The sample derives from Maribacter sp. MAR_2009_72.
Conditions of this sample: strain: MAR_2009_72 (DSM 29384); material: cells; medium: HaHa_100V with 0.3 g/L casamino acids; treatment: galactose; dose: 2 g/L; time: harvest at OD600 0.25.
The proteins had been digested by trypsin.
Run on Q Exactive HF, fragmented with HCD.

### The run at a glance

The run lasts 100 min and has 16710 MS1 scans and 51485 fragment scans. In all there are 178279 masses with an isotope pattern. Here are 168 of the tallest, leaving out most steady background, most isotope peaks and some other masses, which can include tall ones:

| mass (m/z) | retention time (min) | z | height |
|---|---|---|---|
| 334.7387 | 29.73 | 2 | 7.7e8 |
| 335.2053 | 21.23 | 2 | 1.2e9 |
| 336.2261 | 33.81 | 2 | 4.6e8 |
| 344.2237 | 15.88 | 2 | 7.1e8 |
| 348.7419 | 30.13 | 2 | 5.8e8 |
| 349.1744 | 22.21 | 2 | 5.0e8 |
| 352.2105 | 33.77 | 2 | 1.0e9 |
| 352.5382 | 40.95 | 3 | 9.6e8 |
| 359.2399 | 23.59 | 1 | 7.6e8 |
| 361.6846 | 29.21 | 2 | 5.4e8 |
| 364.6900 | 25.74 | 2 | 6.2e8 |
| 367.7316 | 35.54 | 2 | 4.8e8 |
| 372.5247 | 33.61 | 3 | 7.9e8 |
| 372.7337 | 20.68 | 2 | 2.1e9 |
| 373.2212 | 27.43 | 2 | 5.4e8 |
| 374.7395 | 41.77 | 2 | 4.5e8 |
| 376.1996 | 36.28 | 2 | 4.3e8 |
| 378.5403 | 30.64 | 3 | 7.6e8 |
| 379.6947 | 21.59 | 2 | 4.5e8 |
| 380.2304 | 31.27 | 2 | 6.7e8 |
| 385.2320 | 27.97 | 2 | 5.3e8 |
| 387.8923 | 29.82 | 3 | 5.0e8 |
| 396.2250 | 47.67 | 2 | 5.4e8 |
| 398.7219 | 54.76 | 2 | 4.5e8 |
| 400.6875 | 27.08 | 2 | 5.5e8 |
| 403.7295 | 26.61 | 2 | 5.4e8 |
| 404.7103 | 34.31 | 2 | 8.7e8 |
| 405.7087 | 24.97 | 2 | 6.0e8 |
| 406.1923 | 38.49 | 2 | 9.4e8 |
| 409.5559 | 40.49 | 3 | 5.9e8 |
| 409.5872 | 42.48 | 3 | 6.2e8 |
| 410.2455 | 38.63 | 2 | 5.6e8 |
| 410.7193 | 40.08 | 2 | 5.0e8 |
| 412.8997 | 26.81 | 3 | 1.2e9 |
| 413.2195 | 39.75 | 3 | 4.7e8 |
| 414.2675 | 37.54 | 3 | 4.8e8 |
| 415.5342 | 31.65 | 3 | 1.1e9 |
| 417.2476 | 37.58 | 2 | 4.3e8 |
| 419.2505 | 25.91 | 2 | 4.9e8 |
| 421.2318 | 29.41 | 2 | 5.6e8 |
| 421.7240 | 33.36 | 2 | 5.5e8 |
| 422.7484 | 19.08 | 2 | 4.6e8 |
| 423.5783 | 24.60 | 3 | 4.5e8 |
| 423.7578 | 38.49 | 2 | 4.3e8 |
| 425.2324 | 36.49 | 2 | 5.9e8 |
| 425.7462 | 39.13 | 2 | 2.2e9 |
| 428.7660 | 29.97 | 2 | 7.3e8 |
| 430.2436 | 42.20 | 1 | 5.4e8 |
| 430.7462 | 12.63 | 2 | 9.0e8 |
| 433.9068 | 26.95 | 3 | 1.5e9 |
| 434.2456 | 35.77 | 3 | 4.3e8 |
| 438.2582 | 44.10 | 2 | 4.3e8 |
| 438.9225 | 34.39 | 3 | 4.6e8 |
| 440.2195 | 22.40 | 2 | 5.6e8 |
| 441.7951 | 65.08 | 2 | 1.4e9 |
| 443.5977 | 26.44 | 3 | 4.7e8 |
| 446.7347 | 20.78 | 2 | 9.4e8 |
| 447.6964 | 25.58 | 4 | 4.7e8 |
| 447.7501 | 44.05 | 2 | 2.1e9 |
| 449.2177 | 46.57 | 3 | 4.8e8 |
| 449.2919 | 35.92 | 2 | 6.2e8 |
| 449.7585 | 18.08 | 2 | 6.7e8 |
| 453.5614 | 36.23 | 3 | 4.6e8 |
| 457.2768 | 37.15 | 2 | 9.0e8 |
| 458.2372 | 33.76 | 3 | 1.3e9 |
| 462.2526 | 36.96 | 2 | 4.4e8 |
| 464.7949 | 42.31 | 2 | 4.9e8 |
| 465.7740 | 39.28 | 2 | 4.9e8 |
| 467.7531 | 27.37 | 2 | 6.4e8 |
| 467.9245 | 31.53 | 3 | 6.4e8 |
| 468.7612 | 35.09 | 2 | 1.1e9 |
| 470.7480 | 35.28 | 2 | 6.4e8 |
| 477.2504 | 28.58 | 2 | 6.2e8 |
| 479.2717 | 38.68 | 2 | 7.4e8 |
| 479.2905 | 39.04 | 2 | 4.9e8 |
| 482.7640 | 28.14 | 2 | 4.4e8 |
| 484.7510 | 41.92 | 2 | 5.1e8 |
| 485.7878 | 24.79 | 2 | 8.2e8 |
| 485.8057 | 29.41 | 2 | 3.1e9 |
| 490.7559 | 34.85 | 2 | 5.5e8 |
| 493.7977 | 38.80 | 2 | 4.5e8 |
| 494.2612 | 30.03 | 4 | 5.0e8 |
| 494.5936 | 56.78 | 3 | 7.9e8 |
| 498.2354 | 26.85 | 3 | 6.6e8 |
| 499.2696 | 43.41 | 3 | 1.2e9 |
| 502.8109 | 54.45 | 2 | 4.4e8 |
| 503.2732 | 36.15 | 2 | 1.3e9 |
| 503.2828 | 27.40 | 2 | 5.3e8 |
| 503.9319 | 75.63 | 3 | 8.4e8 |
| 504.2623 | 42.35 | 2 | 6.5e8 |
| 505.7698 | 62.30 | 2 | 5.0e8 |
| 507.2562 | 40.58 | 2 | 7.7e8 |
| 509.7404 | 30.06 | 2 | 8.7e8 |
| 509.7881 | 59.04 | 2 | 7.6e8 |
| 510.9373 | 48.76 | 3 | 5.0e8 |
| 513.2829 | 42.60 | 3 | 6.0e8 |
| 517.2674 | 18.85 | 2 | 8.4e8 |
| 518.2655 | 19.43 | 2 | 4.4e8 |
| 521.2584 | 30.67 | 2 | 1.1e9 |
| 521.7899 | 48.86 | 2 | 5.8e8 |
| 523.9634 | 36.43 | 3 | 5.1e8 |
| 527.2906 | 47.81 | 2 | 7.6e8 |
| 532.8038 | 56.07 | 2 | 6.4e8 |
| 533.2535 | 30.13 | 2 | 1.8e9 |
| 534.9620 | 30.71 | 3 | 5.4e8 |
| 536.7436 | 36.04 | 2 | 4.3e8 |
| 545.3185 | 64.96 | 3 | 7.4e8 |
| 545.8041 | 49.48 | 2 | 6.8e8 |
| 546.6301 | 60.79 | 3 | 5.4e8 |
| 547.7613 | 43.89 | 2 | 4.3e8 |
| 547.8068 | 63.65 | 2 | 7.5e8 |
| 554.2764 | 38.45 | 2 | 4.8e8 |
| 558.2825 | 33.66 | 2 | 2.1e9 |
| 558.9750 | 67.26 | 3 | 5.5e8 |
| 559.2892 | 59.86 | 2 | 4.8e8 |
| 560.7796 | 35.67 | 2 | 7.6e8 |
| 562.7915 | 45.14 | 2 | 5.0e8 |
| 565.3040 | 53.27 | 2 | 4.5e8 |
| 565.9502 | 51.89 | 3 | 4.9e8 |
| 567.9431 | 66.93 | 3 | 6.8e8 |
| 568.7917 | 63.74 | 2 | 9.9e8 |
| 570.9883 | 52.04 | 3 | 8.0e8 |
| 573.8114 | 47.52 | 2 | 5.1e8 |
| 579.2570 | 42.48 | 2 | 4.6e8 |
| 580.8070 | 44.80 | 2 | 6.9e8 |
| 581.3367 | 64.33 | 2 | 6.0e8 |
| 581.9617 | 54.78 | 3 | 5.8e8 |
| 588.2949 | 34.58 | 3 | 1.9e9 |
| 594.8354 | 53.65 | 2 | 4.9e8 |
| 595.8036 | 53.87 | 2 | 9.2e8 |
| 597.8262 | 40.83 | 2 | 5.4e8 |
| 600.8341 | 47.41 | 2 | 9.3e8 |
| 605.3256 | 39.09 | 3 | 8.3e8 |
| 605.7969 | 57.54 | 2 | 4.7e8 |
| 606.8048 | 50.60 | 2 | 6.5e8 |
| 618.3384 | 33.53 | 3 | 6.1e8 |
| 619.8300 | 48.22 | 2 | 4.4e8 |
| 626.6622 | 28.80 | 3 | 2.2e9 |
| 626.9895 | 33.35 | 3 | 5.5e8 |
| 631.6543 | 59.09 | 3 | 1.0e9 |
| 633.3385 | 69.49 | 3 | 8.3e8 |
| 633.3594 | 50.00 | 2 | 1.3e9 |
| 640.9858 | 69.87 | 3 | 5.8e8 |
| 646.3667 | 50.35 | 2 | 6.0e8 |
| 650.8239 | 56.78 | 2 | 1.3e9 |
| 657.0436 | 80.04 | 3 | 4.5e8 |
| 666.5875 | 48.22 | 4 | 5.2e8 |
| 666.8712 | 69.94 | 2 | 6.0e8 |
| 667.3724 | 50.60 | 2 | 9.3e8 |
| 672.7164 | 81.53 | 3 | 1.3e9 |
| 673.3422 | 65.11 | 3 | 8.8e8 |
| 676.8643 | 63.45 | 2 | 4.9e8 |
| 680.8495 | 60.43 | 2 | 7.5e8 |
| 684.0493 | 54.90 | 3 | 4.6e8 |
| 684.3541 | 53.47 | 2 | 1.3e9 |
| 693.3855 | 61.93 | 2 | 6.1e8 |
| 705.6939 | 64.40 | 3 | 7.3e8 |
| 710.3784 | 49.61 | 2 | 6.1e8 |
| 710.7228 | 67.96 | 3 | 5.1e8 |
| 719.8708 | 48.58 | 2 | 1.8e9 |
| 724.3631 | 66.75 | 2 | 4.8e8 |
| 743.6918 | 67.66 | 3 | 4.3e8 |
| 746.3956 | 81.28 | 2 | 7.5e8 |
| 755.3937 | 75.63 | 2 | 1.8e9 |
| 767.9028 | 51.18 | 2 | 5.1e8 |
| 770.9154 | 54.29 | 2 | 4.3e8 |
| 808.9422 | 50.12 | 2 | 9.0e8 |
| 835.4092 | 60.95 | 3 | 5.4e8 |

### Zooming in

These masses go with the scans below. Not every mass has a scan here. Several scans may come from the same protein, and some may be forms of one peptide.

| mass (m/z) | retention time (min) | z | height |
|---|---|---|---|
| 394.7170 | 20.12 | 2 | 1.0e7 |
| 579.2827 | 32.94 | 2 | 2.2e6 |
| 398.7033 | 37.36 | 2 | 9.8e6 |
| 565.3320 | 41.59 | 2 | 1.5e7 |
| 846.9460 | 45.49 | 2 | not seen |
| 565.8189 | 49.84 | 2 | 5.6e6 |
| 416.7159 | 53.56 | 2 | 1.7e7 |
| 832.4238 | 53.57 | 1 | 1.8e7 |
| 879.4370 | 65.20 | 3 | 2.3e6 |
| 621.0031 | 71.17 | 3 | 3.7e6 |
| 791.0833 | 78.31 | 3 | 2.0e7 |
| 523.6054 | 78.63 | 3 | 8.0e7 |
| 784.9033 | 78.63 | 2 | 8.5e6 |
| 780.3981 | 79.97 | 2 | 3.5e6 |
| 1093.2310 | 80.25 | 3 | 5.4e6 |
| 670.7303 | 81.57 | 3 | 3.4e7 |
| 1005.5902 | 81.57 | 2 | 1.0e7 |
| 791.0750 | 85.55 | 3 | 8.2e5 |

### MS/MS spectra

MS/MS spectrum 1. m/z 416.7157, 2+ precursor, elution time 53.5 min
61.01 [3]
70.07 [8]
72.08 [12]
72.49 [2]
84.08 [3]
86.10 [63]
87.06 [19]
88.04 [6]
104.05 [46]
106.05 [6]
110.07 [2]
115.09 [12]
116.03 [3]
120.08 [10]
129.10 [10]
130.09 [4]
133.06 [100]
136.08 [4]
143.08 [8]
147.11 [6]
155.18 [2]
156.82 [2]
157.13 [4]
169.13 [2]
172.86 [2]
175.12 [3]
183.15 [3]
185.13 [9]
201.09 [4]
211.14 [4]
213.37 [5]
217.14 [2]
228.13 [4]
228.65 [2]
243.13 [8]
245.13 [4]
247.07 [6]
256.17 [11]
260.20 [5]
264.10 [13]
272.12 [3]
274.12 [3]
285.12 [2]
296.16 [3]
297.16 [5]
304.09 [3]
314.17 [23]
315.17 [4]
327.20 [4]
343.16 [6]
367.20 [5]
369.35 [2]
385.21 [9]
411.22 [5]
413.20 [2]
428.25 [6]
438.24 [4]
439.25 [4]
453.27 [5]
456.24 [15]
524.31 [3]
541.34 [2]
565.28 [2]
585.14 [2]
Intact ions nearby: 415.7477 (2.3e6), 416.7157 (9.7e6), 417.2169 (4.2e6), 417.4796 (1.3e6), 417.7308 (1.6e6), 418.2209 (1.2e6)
Ions assigned:
- 133.06: y1
- 86.10: imm(L/I)
- 104.05: imm(M)
- 314.17: int. ALE
- 87.06: imm(N)
- 456.24: b5
- 264.10: y2
- 115.09: a2
- 256.17: b3
- 385.21: b4
- 185.13: int. AL
- 243.13: int. LE
- 143.08: b2
- 247.07: y2-NH3
- 428.25: a5
- 367.20: b4-H2O
- 157.13: int. AL-CO
- 438.24: b5-H2O
- 245.13: int. LM
- 201.09: int. EA
- 296.16: int. ALE-H2O
- 116.03: y1-NH3
- 217.14: int. LM-CO
Leading candidate: AALEALMN, 0.98
Protein: Thiol peroxidase (tpx, A0A1H4QZK4, Maribacter dokdonensis)

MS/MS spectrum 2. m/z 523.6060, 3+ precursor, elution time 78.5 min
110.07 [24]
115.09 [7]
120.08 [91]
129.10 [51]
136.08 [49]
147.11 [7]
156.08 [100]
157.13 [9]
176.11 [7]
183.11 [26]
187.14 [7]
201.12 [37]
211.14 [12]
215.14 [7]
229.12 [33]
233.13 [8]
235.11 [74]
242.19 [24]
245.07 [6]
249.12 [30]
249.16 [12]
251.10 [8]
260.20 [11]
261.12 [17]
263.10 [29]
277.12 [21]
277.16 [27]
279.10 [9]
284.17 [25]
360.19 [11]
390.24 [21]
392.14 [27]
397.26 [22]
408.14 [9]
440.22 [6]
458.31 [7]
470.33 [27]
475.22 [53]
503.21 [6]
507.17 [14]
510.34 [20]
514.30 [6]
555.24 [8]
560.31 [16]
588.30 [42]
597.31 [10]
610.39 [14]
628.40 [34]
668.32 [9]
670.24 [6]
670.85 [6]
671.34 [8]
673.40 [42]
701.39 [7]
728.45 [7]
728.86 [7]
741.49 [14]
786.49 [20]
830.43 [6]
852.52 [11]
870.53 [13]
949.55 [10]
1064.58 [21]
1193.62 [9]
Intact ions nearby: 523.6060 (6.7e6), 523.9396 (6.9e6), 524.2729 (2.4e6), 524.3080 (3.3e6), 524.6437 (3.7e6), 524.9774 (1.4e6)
Ions assigned:
- 156.08: y1
- 120.08: imm(F)
- 235.11: int. DF-CO
- 136.08: imm(Y)
- 673.40: y5
- 588.30: y9-H2O 2+
- 201.12: a2
- 229.12: b2
- 249.12: int. FE-CO
- 263.10: int. DF
- 277.16: int. YL
- 284.17: y2
- 242.19: int. LK
- 110.07: imm(H)
- 397.26: y3
- 390.24: int. LYL
- 277.12: int. FE
- 1064.58: y8
- 510.34: y4
- 786.49: y6
- 507.17: int. DFED
- 249.16: int. YL-CO
- 597.31: y9 2+
- 949.55: y7
- 1193.62: y9
- 279.10: int. DY
- 408.14: int. EDY
- 251.10: int. DY-CO
- 555.24: int. DYLY
- 670.85: y10 2+
- 440.22: int. YLY
Leading candidate: IDFEDYLYLLKH, 0.99

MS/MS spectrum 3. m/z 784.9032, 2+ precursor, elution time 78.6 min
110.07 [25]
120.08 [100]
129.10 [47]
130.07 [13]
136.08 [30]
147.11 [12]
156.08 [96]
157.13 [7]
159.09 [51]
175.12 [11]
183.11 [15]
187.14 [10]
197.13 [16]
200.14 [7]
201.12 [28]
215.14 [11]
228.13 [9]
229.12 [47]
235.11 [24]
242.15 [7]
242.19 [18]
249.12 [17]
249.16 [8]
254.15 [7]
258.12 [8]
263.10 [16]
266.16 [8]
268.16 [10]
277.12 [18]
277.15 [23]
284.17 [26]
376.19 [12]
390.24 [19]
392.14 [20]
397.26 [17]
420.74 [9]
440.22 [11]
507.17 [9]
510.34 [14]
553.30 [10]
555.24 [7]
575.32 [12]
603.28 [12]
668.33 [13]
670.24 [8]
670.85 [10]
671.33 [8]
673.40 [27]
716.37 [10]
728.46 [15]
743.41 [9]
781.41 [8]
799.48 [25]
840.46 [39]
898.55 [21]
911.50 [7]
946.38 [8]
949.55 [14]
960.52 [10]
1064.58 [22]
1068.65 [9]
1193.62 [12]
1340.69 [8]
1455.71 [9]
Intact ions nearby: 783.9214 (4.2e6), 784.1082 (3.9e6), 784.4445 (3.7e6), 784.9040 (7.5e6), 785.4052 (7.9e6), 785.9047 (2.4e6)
The same neutral mass as scan 2, in a different charge state and at about the same time. The peaks in common include that scan's y2, y3, y4, y5, y7, y8, y9 and y10 2+.
Ions assigned:
- 120.08: imm(F)
- 156.08: y1
- 229.12: b2
- 136.08: imm(Y)
- 201.12: a2
- 673.40: y5
- 284.17: y2
- 110.07: imm(H)
- 235.11: int. DF-CO
- 277.15: int. YL
- 1064.58: y8
- 390.24: int. LYL
- 277.12: int. FE
- 242.19: int. LK
- 397.26: y3
- 249.12: int. FE-CO
- 263.10: int. DF
- 949.55: y7
- 510.34: y4
- 1193.62: y9
- 376.19: b3
- 440.22: int. YLY
- 553.30: int. YLYL
- 670.85: y10 2+
- 507.17: int. DFED
- 1455.71: y11
- 249.16: int. YL-CO
- 1340.69: y10
- 555.24: int. DYLY
Leading candidate: IDFEDYLYLLKH, 0.99
Apparently also in the isolation window: LTAVNAINLASLAWAPPAPMTVK, charge 3, m/z 783.77; its peaks: y1 147.11, b2 215.14, y5 575.32, y7 743.41, y8 840.46, y9 911.50

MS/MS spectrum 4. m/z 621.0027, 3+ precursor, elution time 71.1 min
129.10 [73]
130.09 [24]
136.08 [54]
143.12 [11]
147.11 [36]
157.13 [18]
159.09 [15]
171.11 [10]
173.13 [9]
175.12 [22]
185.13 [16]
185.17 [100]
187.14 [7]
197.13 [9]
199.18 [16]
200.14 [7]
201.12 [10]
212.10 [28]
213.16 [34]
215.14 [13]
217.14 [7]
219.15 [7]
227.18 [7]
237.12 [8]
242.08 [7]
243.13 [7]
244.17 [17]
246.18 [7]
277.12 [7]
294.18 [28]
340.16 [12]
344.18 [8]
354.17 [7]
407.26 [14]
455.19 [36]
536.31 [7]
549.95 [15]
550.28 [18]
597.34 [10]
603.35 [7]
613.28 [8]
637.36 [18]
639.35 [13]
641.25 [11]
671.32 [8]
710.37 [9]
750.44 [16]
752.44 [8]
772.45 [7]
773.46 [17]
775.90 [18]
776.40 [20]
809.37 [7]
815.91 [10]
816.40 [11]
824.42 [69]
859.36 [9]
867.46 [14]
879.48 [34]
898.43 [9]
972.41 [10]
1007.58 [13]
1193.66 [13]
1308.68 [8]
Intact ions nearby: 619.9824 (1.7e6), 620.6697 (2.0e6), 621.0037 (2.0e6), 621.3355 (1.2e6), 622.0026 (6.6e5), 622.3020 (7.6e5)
Ions assigned:
- 185.17: a2
- 129.10: y1-H2O
- 824.42: y13 2+
- 455.19: int. PNQD
- 147.11: y1
- 213.16: b2
- 879.48: y7
- 212.10: int. PN
- 294.18: y2
- 130.09: y1-NH3
- 776.40: y12 2+ isotope
- 637.36: y5
- 550.28: y13 3+ isotope
- 775.90: y12 2+
- 750.44: y6
- 549.95: y13 3+
- 159.09: imm(W)
- 407.26: y3
- 1193.66: y9
- 1007.58: y8
- 215.14: int. IT
- 340.16: int. PNQ
- 815.91: y13-NH3 2+
- 597.34: y9 2+
- 197.13: int. VP
- 710.37: y11-NH3 2+
- 344.18: int. EIT
- 1308.68: y10
- 243.13: int. EI
- 536.31: y4
- 187.14: int. IT-CO
Leading candidate: LVPNQDWKEITELFK with an M+1 precursor, 0.99

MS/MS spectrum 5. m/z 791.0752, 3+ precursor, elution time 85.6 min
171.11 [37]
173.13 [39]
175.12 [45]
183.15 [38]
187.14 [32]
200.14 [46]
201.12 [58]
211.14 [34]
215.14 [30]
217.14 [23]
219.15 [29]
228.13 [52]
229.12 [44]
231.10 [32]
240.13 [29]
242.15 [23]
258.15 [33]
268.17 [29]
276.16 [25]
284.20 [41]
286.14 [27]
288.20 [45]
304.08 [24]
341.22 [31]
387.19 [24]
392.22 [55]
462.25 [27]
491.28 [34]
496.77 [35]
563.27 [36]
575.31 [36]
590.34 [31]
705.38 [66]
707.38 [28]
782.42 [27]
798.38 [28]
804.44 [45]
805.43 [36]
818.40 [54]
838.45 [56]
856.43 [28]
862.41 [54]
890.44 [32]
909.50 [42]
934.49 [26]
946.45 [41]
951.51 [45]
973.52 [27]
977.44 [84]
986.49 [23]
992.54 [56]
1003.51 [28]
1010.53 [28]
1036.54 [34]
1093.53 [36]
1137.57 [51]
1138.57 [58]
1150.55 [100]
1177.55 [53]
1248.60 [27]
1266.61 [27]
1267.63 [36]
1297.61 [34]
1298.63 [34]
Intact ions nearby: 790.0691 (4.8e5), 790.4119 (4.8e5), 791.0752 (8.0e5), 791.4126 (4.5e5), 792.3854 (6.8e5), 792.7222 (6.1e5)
Ions assigned:
- 977.44: y9
- 838.45: b8
- 992.54: b10-H2O
- 862.41: y8
- 1177.55: y11
- 228.13: b2
- 200.14: a2
- 909.50: b9
- 563.27: y5
- 496.77: b10-H2O 2+
- 258.15: y2-H2O
- 1010.53: b10
- 1248.60: y12
- 276.16: y2
- 387.19: y3-H2O
Leading candidate: NLAHFAALATLASIDGEISAEEK, 0.90
Apparently also in the isolation window: LGDTVGVDVFVEGEFVDVVGTSK, charge 3, m/z 790.07; its peaks: b2 171.11, b3 286.14, y5 491.28, y7 705.38, y8 804.44, y9 951.51, b10 1003.51, y11 1137.57, y12 1266.61

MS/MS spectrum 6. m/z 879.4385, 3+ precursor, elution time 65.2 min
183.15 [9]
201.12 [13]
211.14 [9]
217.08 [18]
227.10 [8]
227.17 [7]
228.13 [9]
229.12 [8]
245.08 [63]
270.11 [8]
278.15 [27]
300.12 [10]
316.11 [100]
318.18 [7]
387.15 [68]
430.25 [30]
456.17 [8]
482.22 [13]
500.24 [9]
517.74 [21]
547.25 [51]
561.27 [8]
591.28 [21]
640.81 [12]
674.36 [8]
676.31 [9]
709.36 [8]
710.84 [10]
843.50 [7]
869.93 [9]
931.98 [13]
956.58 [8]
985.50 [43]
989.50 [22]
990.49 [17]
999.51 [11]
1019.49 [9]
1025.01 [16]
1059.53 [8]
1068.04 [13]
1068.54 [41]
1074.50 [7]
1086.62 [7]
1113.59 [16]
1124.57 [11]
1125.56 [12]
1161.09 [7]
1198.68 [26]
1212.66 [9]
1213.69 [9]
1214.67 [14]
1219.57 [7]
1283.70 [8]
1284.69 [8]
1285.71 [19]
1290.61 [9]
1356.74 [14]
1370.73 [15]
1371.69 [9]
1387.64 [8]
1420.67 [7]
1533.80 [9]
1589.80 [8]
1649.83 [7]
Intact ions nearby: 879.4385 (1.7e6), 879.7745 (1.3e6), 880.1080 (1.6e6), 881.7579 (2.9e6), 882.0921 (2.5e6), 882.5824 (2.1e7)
Ions assigned: no assignments
Leading candidate: not identified

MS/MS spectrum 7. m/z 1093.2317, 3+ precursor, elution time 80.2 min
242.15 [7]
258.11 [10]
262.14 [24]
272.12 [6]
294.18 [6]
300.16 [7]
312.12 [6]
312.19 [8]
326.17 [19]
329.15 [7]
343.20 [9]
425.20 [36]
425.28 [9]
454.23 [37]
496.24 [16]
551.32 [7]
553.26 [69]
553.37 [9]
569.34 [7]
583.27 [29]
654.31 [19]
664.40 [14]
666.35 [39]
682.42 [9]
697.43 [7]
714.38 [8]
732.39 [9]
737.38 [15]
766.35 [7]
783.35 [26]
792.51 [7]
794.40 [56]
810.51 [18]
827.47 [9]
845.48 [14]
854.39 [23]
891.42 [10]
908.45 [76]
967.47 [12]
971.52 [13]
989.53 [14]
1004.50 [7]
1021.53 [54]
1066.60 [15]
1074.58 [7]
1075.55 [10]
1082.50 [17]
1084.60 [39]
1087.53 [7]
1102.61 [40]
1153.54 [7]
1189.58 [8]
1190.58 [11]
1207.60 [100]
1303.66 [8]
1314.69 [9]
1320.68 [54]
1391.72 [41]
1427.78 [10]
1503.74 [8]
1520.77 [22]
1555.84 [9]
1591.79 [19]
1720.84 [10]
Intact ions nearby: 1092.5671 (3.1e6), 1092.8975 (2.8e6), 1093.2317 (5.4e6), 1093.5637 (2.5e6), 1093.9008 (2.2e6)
Ions assigned:
- 1207.60: y12
- 908.45: y9
- 553.26: y5
- 794.40: y8
- 1021.53: y10
- 1320.68: y13
- 1391.72: y14
- 1102.61: b10
- 1084.60: b10-H2O
- 666.35: y6
- 454.23: int. PDLQ
- 425.20: y3
- 583.27: int. PDLQE
- 262.14: y2
- 1520.77: y15
- 1591.79: y16
- 654.31: int. PDLQEA
- 326.17: int. IPD
- 496.24: y4
- 737.38: y7
- 845.48: b7
- 989.53: b9
- 971.52: b9-H2O
- 1190.58: y12-NH3
- 1720.84: y17
- 891.42: y9-NH3
- 1427.78: b13
- 258.11: int. QE
- 1075.55: y11-NH3
- 1314.69: b12
- 827.47: b7-H2O
- 732.39: b6
- 425.28: int. PTLL
- 1555.84: b14
- 1503.74: y15-NH3
- 312.19: int. PTL
- 1303.66: y13-NH3
- 1189.58: y12-H2O
- 300.16: int. ALD
- 242.15: int. LQ
- 1004.50: y10-NH3
- 1087.53: y21 2+
- 329.15: int. QEA
- 294.18: int. PTL-H2O
- 272.12: int. AEA
Leading candidate: EYKPTLLGSIPDLQEAEALDALNGALGAYDK with an M+2 precursor, 0.99

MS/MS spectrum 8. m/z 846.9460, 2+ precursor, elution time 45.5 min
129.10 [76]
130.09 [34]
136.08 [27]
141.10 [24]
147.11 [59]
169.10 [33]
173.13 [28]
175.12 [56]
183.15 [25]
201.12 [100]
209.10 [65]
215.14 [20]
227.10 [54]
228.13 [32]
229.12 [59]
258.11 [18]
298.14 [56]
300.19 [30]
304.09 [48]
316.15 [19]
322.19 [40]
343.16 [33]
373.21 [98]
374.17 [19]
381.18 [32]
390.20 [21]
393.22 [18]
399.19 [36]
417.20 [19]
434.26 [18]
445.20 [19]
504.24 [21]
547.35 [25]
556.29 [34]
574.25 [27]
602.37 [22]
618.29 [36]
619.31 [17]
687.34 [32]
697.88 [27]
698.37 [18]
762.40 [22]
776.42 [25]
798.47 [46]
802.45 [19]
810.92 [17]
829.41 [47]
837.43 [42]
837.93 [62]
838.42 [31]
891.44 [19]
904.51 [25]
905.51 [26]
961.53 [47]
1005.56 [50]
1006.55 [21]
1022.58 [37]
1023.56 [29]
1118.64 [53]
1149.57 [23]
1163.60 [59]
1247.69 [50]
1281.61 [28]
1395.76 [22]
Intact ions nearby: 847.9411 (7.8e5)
Ions assigned:
- 129.10: y1-H2O
- 837.93: precursor-NH3 2+
- 147.11: y1
- 298.14: b3
- 1118.64: y10
- 1247.69: y11
- 1005.56: y9
- 837.43: precursor-H2O 2+
- 130.09: y1-NH3
- 343.16: int. NDL
- 169.10: b2
- 687.34: b6
- 574.25: b5
- 697.88: y12 2+
- 905.51: y8 isotope
- 547.35: y5
- 776.42: y7
- 904.51: y8
- 141.10: a2
- 762.40: y13 2+
- 390.20: int. FEL
- 374.17: int. PEF
- 417.20: int. DLST
- 445.20: b4
- 316.15: int. DLS
- 434.26: y4
- 810.92: y14 2+
Leading candidate: APEFELTKNDLSTVK with an M+1 precursor, 0.99
Protein: Thiol peroxidase (tpx, A0A1H4QZK4, Maribacter dokdonensis)

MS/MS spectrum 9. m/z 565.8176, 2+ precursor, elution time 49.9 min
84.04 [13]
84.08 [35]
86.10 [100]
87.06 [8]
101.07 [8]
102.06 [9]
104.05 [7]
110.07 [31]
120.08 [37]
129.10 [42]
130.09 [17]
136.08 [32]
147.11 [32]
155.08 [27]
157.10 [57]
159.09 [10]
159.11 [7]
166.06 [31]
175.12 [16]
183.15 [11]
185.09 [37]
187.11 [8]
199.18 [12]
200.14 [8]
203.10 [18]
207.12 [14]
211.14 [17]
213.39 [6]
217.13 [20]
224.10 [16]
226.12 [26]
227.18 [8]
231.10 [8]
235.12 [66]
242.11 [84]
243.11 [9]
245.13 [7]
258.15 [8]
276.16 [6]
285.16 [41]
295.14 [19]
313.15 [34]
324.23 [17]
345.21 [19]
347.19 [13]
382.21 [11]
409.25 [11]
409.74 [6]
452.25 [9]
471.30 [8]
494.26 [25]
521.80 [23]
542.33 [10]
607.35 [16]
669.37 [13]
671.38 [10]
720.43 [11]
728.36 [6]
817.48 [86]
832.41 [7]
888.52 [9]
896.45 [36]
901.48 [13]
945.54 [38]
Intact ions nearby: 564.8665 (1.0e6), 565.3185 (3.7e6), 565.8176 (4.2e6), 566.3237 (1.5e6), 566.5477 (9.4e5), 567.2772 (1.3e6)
Ions assigned:
- 86.10: imm(L/I)
- 817.48: y7
- 242.11: b3
- 157.10: a2
- 129.10: y1-H2O
- 285.16: a4
- 945.54: y9
- 185.09: b2
- 120.08: imm(F)
- 84.08: imm(K-NH3)
- 313.15: b4
- 147.11: y1
- 155.08: int. PG
- 226.12: int. PGA
- 494.26: y4
- 521.80: y10 2+
- 295.14: b4-H2O
- 130.09: y1-NH3
- 211.14: int. PL
- 324.23: int. PLL
- 607.35: y5
- 224.10: b3-H2O
- 84.04: imm(E-H2O)
- 347.19: y3
- 199.18: int. LL-CO
- 183.15: int. PL-CO
- 720.43: y6
- 671.38: int. PLLFAE
- 542.33: int. PLLFA
- 102.06: imm(E)
- 888.52: y8
- 471.30: int. PLLF
- 227.18: int. LL
- 258.15: y2-H2O
- 276.16: y2
Leading candidate: SPGAPLLFAEK with an M+1 precursor, 0.99

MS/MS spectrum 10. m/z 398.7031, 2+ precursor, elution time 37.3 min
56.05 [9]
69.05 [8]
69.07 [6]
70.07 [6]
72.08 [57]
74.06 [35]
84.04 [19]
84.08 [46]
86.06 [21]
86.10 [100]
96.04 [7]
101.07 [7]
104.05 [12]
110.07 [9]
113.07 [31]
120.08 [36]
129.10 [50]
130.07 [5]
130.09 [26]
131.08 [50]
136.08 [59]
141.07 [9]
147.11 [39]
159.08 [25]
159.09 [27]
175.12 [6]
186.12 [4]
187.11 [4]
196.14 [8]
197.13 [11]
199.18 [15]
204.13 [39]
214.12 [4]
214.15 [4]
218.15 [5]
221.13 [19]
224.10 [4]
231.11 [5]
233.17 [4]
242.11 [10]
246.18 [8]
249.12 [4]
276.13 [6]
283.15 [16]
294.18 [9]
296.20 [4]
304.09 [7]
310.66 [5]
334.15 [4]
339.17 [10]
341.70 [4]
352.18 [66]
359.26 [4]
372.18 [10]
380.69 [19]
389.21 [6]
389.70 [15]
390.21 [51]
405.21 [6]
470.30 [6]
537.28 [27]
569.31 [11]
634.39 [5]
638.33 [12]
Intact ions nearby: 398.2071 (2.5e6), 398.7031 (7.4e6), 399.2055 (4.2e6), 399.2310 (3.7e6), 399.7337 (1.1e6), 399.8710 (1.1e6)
Ions assigned:
- 390.21: y3
- 131.08: a2
- 129.10: y1-H2O
- 84.08: imm(K-NH3)
- 147.11: y1
- 204.13: y2
- 120.08: imm(F)
- 74.06: imm(T)
- 537.28: y4
- 159.09: imm(W)
- 130.09: y1-NH3
- 159.08: b2
- 389.70: precursor-H2O 2+
- 638.33: y5
- 242.11: b3-H2O
- 141.07: b2-H2O
- 310.66: y5-H2O 2+
- 187.11: y2-NH3
- 186.12: y2-H2O
Leading candidate: GTTFWGK, 0.99

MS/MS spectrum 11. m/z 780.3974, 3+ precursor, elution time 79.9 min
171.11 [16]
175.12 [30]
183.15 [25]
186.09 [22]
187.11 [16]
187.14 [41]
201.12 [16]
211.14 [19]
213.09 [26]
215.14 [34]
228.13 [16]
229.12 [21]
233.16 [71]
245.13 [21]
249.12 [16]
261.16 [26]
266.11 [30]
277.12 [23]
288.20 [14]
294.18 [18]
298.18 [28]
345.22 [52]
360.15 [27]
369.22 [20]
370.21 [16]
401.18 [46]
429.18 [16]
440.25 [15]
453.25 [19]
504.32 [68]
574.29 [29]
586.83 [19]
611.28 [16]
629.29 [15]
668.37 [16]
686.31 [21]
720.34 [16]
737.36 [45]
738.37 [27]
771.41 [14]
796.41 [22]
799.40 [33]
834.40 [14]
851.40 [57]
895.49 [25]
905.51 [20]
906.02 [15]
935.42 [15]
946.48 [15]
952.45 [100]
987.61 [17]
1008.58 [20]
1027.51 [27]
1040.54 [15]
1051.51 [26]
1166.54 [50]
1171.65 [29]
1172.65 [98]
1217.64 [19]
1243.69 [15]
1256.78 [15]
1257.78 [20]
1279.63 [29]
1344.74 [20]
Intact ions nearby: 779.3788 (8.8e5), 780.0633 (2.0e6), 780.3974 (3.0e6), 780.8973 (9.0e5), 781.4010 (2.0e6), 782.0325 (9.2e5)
Ions assigned:
- 952.45: y8
- 233.16: a2
- 851.40: y7
- 345.22: y3
- 1166.54: y10
- 737.36: y6
- 175.12: y1
- 574.29: y5
- 1279.63: y11
- 360.15: int. FPD
- 1051.51: y9
- 261.16: b2
- 720.34: y6-NH3
- 946.48: b9
- 935.42: y8-NH3
- 440.25: int. PTAGI
- 288.20: y2
Leading candidate: LFPDFPTAGIIDVTNYNDGLR with an M+1 precursor, 0.90

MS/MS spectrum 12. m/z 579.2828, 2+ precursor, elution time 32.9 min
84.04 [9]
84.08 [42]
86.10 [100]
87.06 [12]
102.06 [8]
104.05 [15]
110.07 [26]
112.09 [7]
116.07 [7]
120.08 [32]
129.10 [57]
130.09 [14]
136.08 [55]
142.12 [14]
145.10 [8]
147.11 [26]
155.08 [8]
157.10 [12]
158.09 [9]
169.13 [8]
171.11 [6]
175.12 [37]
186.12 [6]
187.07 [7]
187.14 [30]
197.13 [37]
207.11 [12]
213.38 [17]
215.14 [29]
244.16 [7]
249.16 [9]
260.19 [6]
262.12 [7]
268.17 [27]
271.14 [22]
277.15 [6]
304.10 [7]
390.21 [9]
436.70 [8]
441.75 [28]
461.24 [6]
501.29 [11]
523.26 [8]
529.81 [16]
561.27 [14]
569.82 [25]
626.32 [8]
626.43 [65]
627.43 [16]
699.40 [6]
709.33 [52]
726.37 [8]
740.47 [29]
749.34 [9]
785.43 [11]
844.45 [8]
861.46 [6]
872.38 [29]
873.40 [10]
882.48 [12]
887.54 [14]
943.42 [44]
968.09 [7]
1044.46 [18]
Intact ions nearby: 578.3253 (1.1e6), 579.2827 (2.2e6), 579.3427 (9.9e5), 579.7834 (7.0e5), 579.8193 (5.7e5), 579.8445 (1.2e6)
Ions assigned:
- 86.10: imm(L/I)
- 136.08: imm(Y)
- 709.33: y6
- 943.42: y8
- 175.12: y1
- 197.13: b2-H2O
- 120.08: imm(F)
- 187.14: a2
- 215.14: b2
- 872.38: y7
- 268.17: b3-H2O
- 1044.46: y9
- 87.06: imm(N)
- 158.09: y1-NH3
- 84.04: imm(E-H2O)
- 523.26: y4
- 102.06: imm(E)
- 436.70: y7 2+
- 187.07: int. GE
- 262.12: int. NF
- 112.09: imm(R-NH3)
Leading candidate: ITAYGESNFR, 0.99
Protein: Auto-transporter adhesin, head GIN domain (SAMN05192545_3724, A0ABY0UZL2, Maribacter dokdonensis)
Apparently also in the isolation window: VGNFNPIIKR, charge 2, m/z 579.34; its peaks: b2 157.10, b3 271.14, y5 626.43, y6 740.47, y7 887.54

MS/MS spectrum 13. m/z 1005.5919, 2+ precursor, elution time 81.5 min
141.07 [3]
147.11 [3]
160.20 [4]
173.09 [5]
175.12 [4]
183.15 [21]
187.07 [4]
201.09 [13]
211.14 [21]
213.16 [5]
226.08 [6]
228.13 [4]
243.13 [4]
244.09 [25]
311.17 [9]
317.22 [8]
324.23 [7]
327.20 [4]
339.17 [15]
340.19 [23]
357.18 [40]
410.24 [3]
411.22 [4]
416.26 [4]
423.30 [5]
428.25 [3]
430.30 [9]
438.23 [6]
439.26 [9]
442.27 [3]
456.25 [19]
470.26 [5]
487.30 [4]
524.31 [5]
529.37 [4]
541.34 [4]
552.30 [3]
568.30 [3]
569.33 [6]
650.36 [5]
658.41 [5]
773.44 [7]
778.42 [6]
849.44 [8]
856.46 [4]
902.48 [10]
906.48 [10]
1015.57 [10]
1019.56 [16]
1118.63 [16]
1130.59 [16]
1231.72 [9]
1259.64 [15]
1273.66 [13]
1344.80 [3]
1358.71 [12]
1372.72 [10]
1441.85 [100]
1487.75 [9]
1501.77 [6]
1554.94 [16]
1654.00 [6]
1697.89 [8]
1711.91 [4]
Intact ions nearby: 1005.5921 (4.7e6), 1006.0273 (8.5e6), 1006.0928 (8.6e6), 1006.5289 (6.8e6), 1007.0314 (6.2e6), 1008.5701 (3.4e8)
Ions assigned:
- 1441.85: y12
- 357.18: b3
- 244.09: b2
- 183.15: int. LP-CO
- 211.14: int. LP
- 456.25: b4
- 1019.56: y8
- 1118.63: y9
- 1554.94: y13
- 339.17: b3-H2O
- 906.48: y7
- 1231.72: y10
- 324.23: int. LPL
- 438.23: b4-H2O
- 226.08: b2-H2O
- 1654.00: y14
- 778.42: y6
- 569.33: b5
- 650.36: y5
- 423.30: int. IVLP
- 213.16: int. IV
- 416.26: y3
- 487.30: y4
- 175.12: y1
- 327.20: int. NIV
- 228.13: int. NI
- 541.34: a5
- 428.25: a4
- 552.30: b5-NH3
- 1344.80: y11
Leading candidate: ENIVLPLLVIQQYALQR, 0.99

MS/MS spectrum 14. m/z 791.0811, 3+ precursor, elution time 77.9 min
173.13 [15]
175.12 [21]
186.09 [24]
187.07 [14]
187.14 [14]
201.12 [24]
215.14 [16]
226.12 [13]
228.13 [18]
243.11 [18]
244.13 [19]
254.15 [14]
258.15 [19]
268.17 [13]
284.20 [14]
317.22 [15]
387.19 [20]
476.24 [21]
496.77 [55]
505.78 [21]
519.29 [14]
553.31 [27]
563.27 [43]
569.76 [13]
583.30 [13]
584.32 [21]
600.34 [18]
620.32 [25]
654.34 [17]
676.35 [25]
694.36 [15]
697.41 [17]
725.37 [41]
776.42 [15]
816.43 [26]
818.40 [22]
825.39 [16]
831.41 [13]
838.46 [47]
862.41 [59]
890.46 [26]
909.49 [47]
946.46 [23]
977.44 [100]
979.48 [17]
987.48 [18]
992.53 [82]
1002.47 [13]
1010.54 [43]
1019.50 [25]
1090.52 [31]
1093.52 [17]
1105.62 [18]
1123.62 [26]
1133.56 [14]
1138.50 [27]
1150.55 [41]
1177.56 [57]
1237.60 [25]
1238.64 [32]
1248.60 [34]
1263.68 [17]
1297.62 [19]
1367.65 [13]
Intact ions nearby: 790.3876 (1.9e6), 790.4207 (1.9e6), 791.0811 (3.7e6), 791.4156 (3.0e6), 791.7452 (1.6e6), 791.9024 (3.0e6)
Same precursor as scan 5, but 8 min earlier. Recurring here: that scan's b8, b9, b10, y5, y8, y9, y11 and y12.
Ions assigned:
- 977.44: y9
- 992.53: b10-H2O
- 862.41: y8
- 1177.56: y11
- 496.77: b10-H2O 2+
- 838.46: b8
- 909.49: b9
- 563.27: y5
- 1010.54: b10
- 725.37: b7
- 1248.60: y12
- 1090.52: y10
- 553.31: b11-H2O 2+
- 1123.62: b11
- 676.35: y6
- 201.12: int. SI
- 505.78: b10 2+
- 476.24: y4
- 387.19: y3-H2O
- 258.15: y2-H2O
- 228.13: b2
- 1105.62: b11-H2O
- 654.34: b6
- 1263.68: b13-H2O
- 215.14: int. TL
- 173.13: int. SI-CO
- 187.14: int. TL-CO
- 187.07: int. GE
- 583.30: b5
Leading candidate: NLAHFAALATLASIDGEISAEEK, 0.90
Apparently also in the isolation window: KPLNMILDDGGDLTNMVLDKYPEMAAGIK, charge 4, m/z 791.40; its peaks: y3 317.22, b5 584.32, b6 697.41, y8 816.43

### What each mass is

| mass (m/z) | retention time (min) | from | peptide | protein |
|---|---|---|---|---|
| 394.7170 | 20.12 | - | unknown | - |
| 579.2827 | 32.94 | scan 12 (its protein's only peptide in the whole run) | ITAYGESNFR | Auto-transporter adhesin, head GIN domain (A0ABY0UZL2) (rests on one peptide) |
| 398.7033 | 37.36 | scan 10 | GTTFWGK | - |
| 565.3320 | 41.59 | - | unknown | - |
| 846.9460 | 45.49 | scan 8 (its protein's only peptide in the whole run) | APEFELTKNDLSTVK with an M+1 precursor | tpx (rests on one peptide) |
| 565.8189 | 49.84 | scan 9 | SPGAPLLFAEK with an M+1 precursor | - |
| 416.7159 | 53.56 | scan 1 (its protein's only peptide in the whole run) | AALEALMN | tpx (rests on one peptide) |
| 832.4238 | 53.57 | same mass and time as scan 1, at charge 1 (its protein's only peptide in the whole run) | AALEALMN | tpx (rests on one peptide) |
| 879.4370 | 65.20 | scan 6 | unknown | - |
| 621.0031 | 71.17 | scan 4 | LVPNQDWKEITELFK with an M+1 precursor | - |
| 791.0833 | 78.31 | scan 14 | NLAHFAALATLASIDGEISAEEK | - |
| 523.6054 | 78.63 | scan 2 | IDFEDYLYLLKH | - |
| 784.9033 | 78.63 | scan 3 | IDFEDYLYLLKH | - |
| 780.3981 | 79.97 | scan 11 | LFPDFPTAGIIDVTNYNDGLR with an M+1 precursor | - |
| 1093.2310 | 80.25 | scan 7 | EYKPTLLGSIPDLQEAEALDALNGALGAYDK with an M+2 precursor | - |
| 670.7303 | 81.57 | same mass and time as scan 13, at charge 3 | ENIVLPLLVIQQYALQR | - |
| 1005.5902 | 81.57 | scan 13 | ENIVLPLLVIQQYALQR | - |
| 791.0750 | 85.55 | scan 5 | NLAHFAALATLASIDGEISAEEK | - |

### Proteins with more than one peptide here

- Scans 1 and 8: 2 peptides of Thiol peroxidase (tpx, A0A1H4QZK4, Maribacter dokdonensis). These scans cover residues 24-38 and 160-167 of its 168 residues.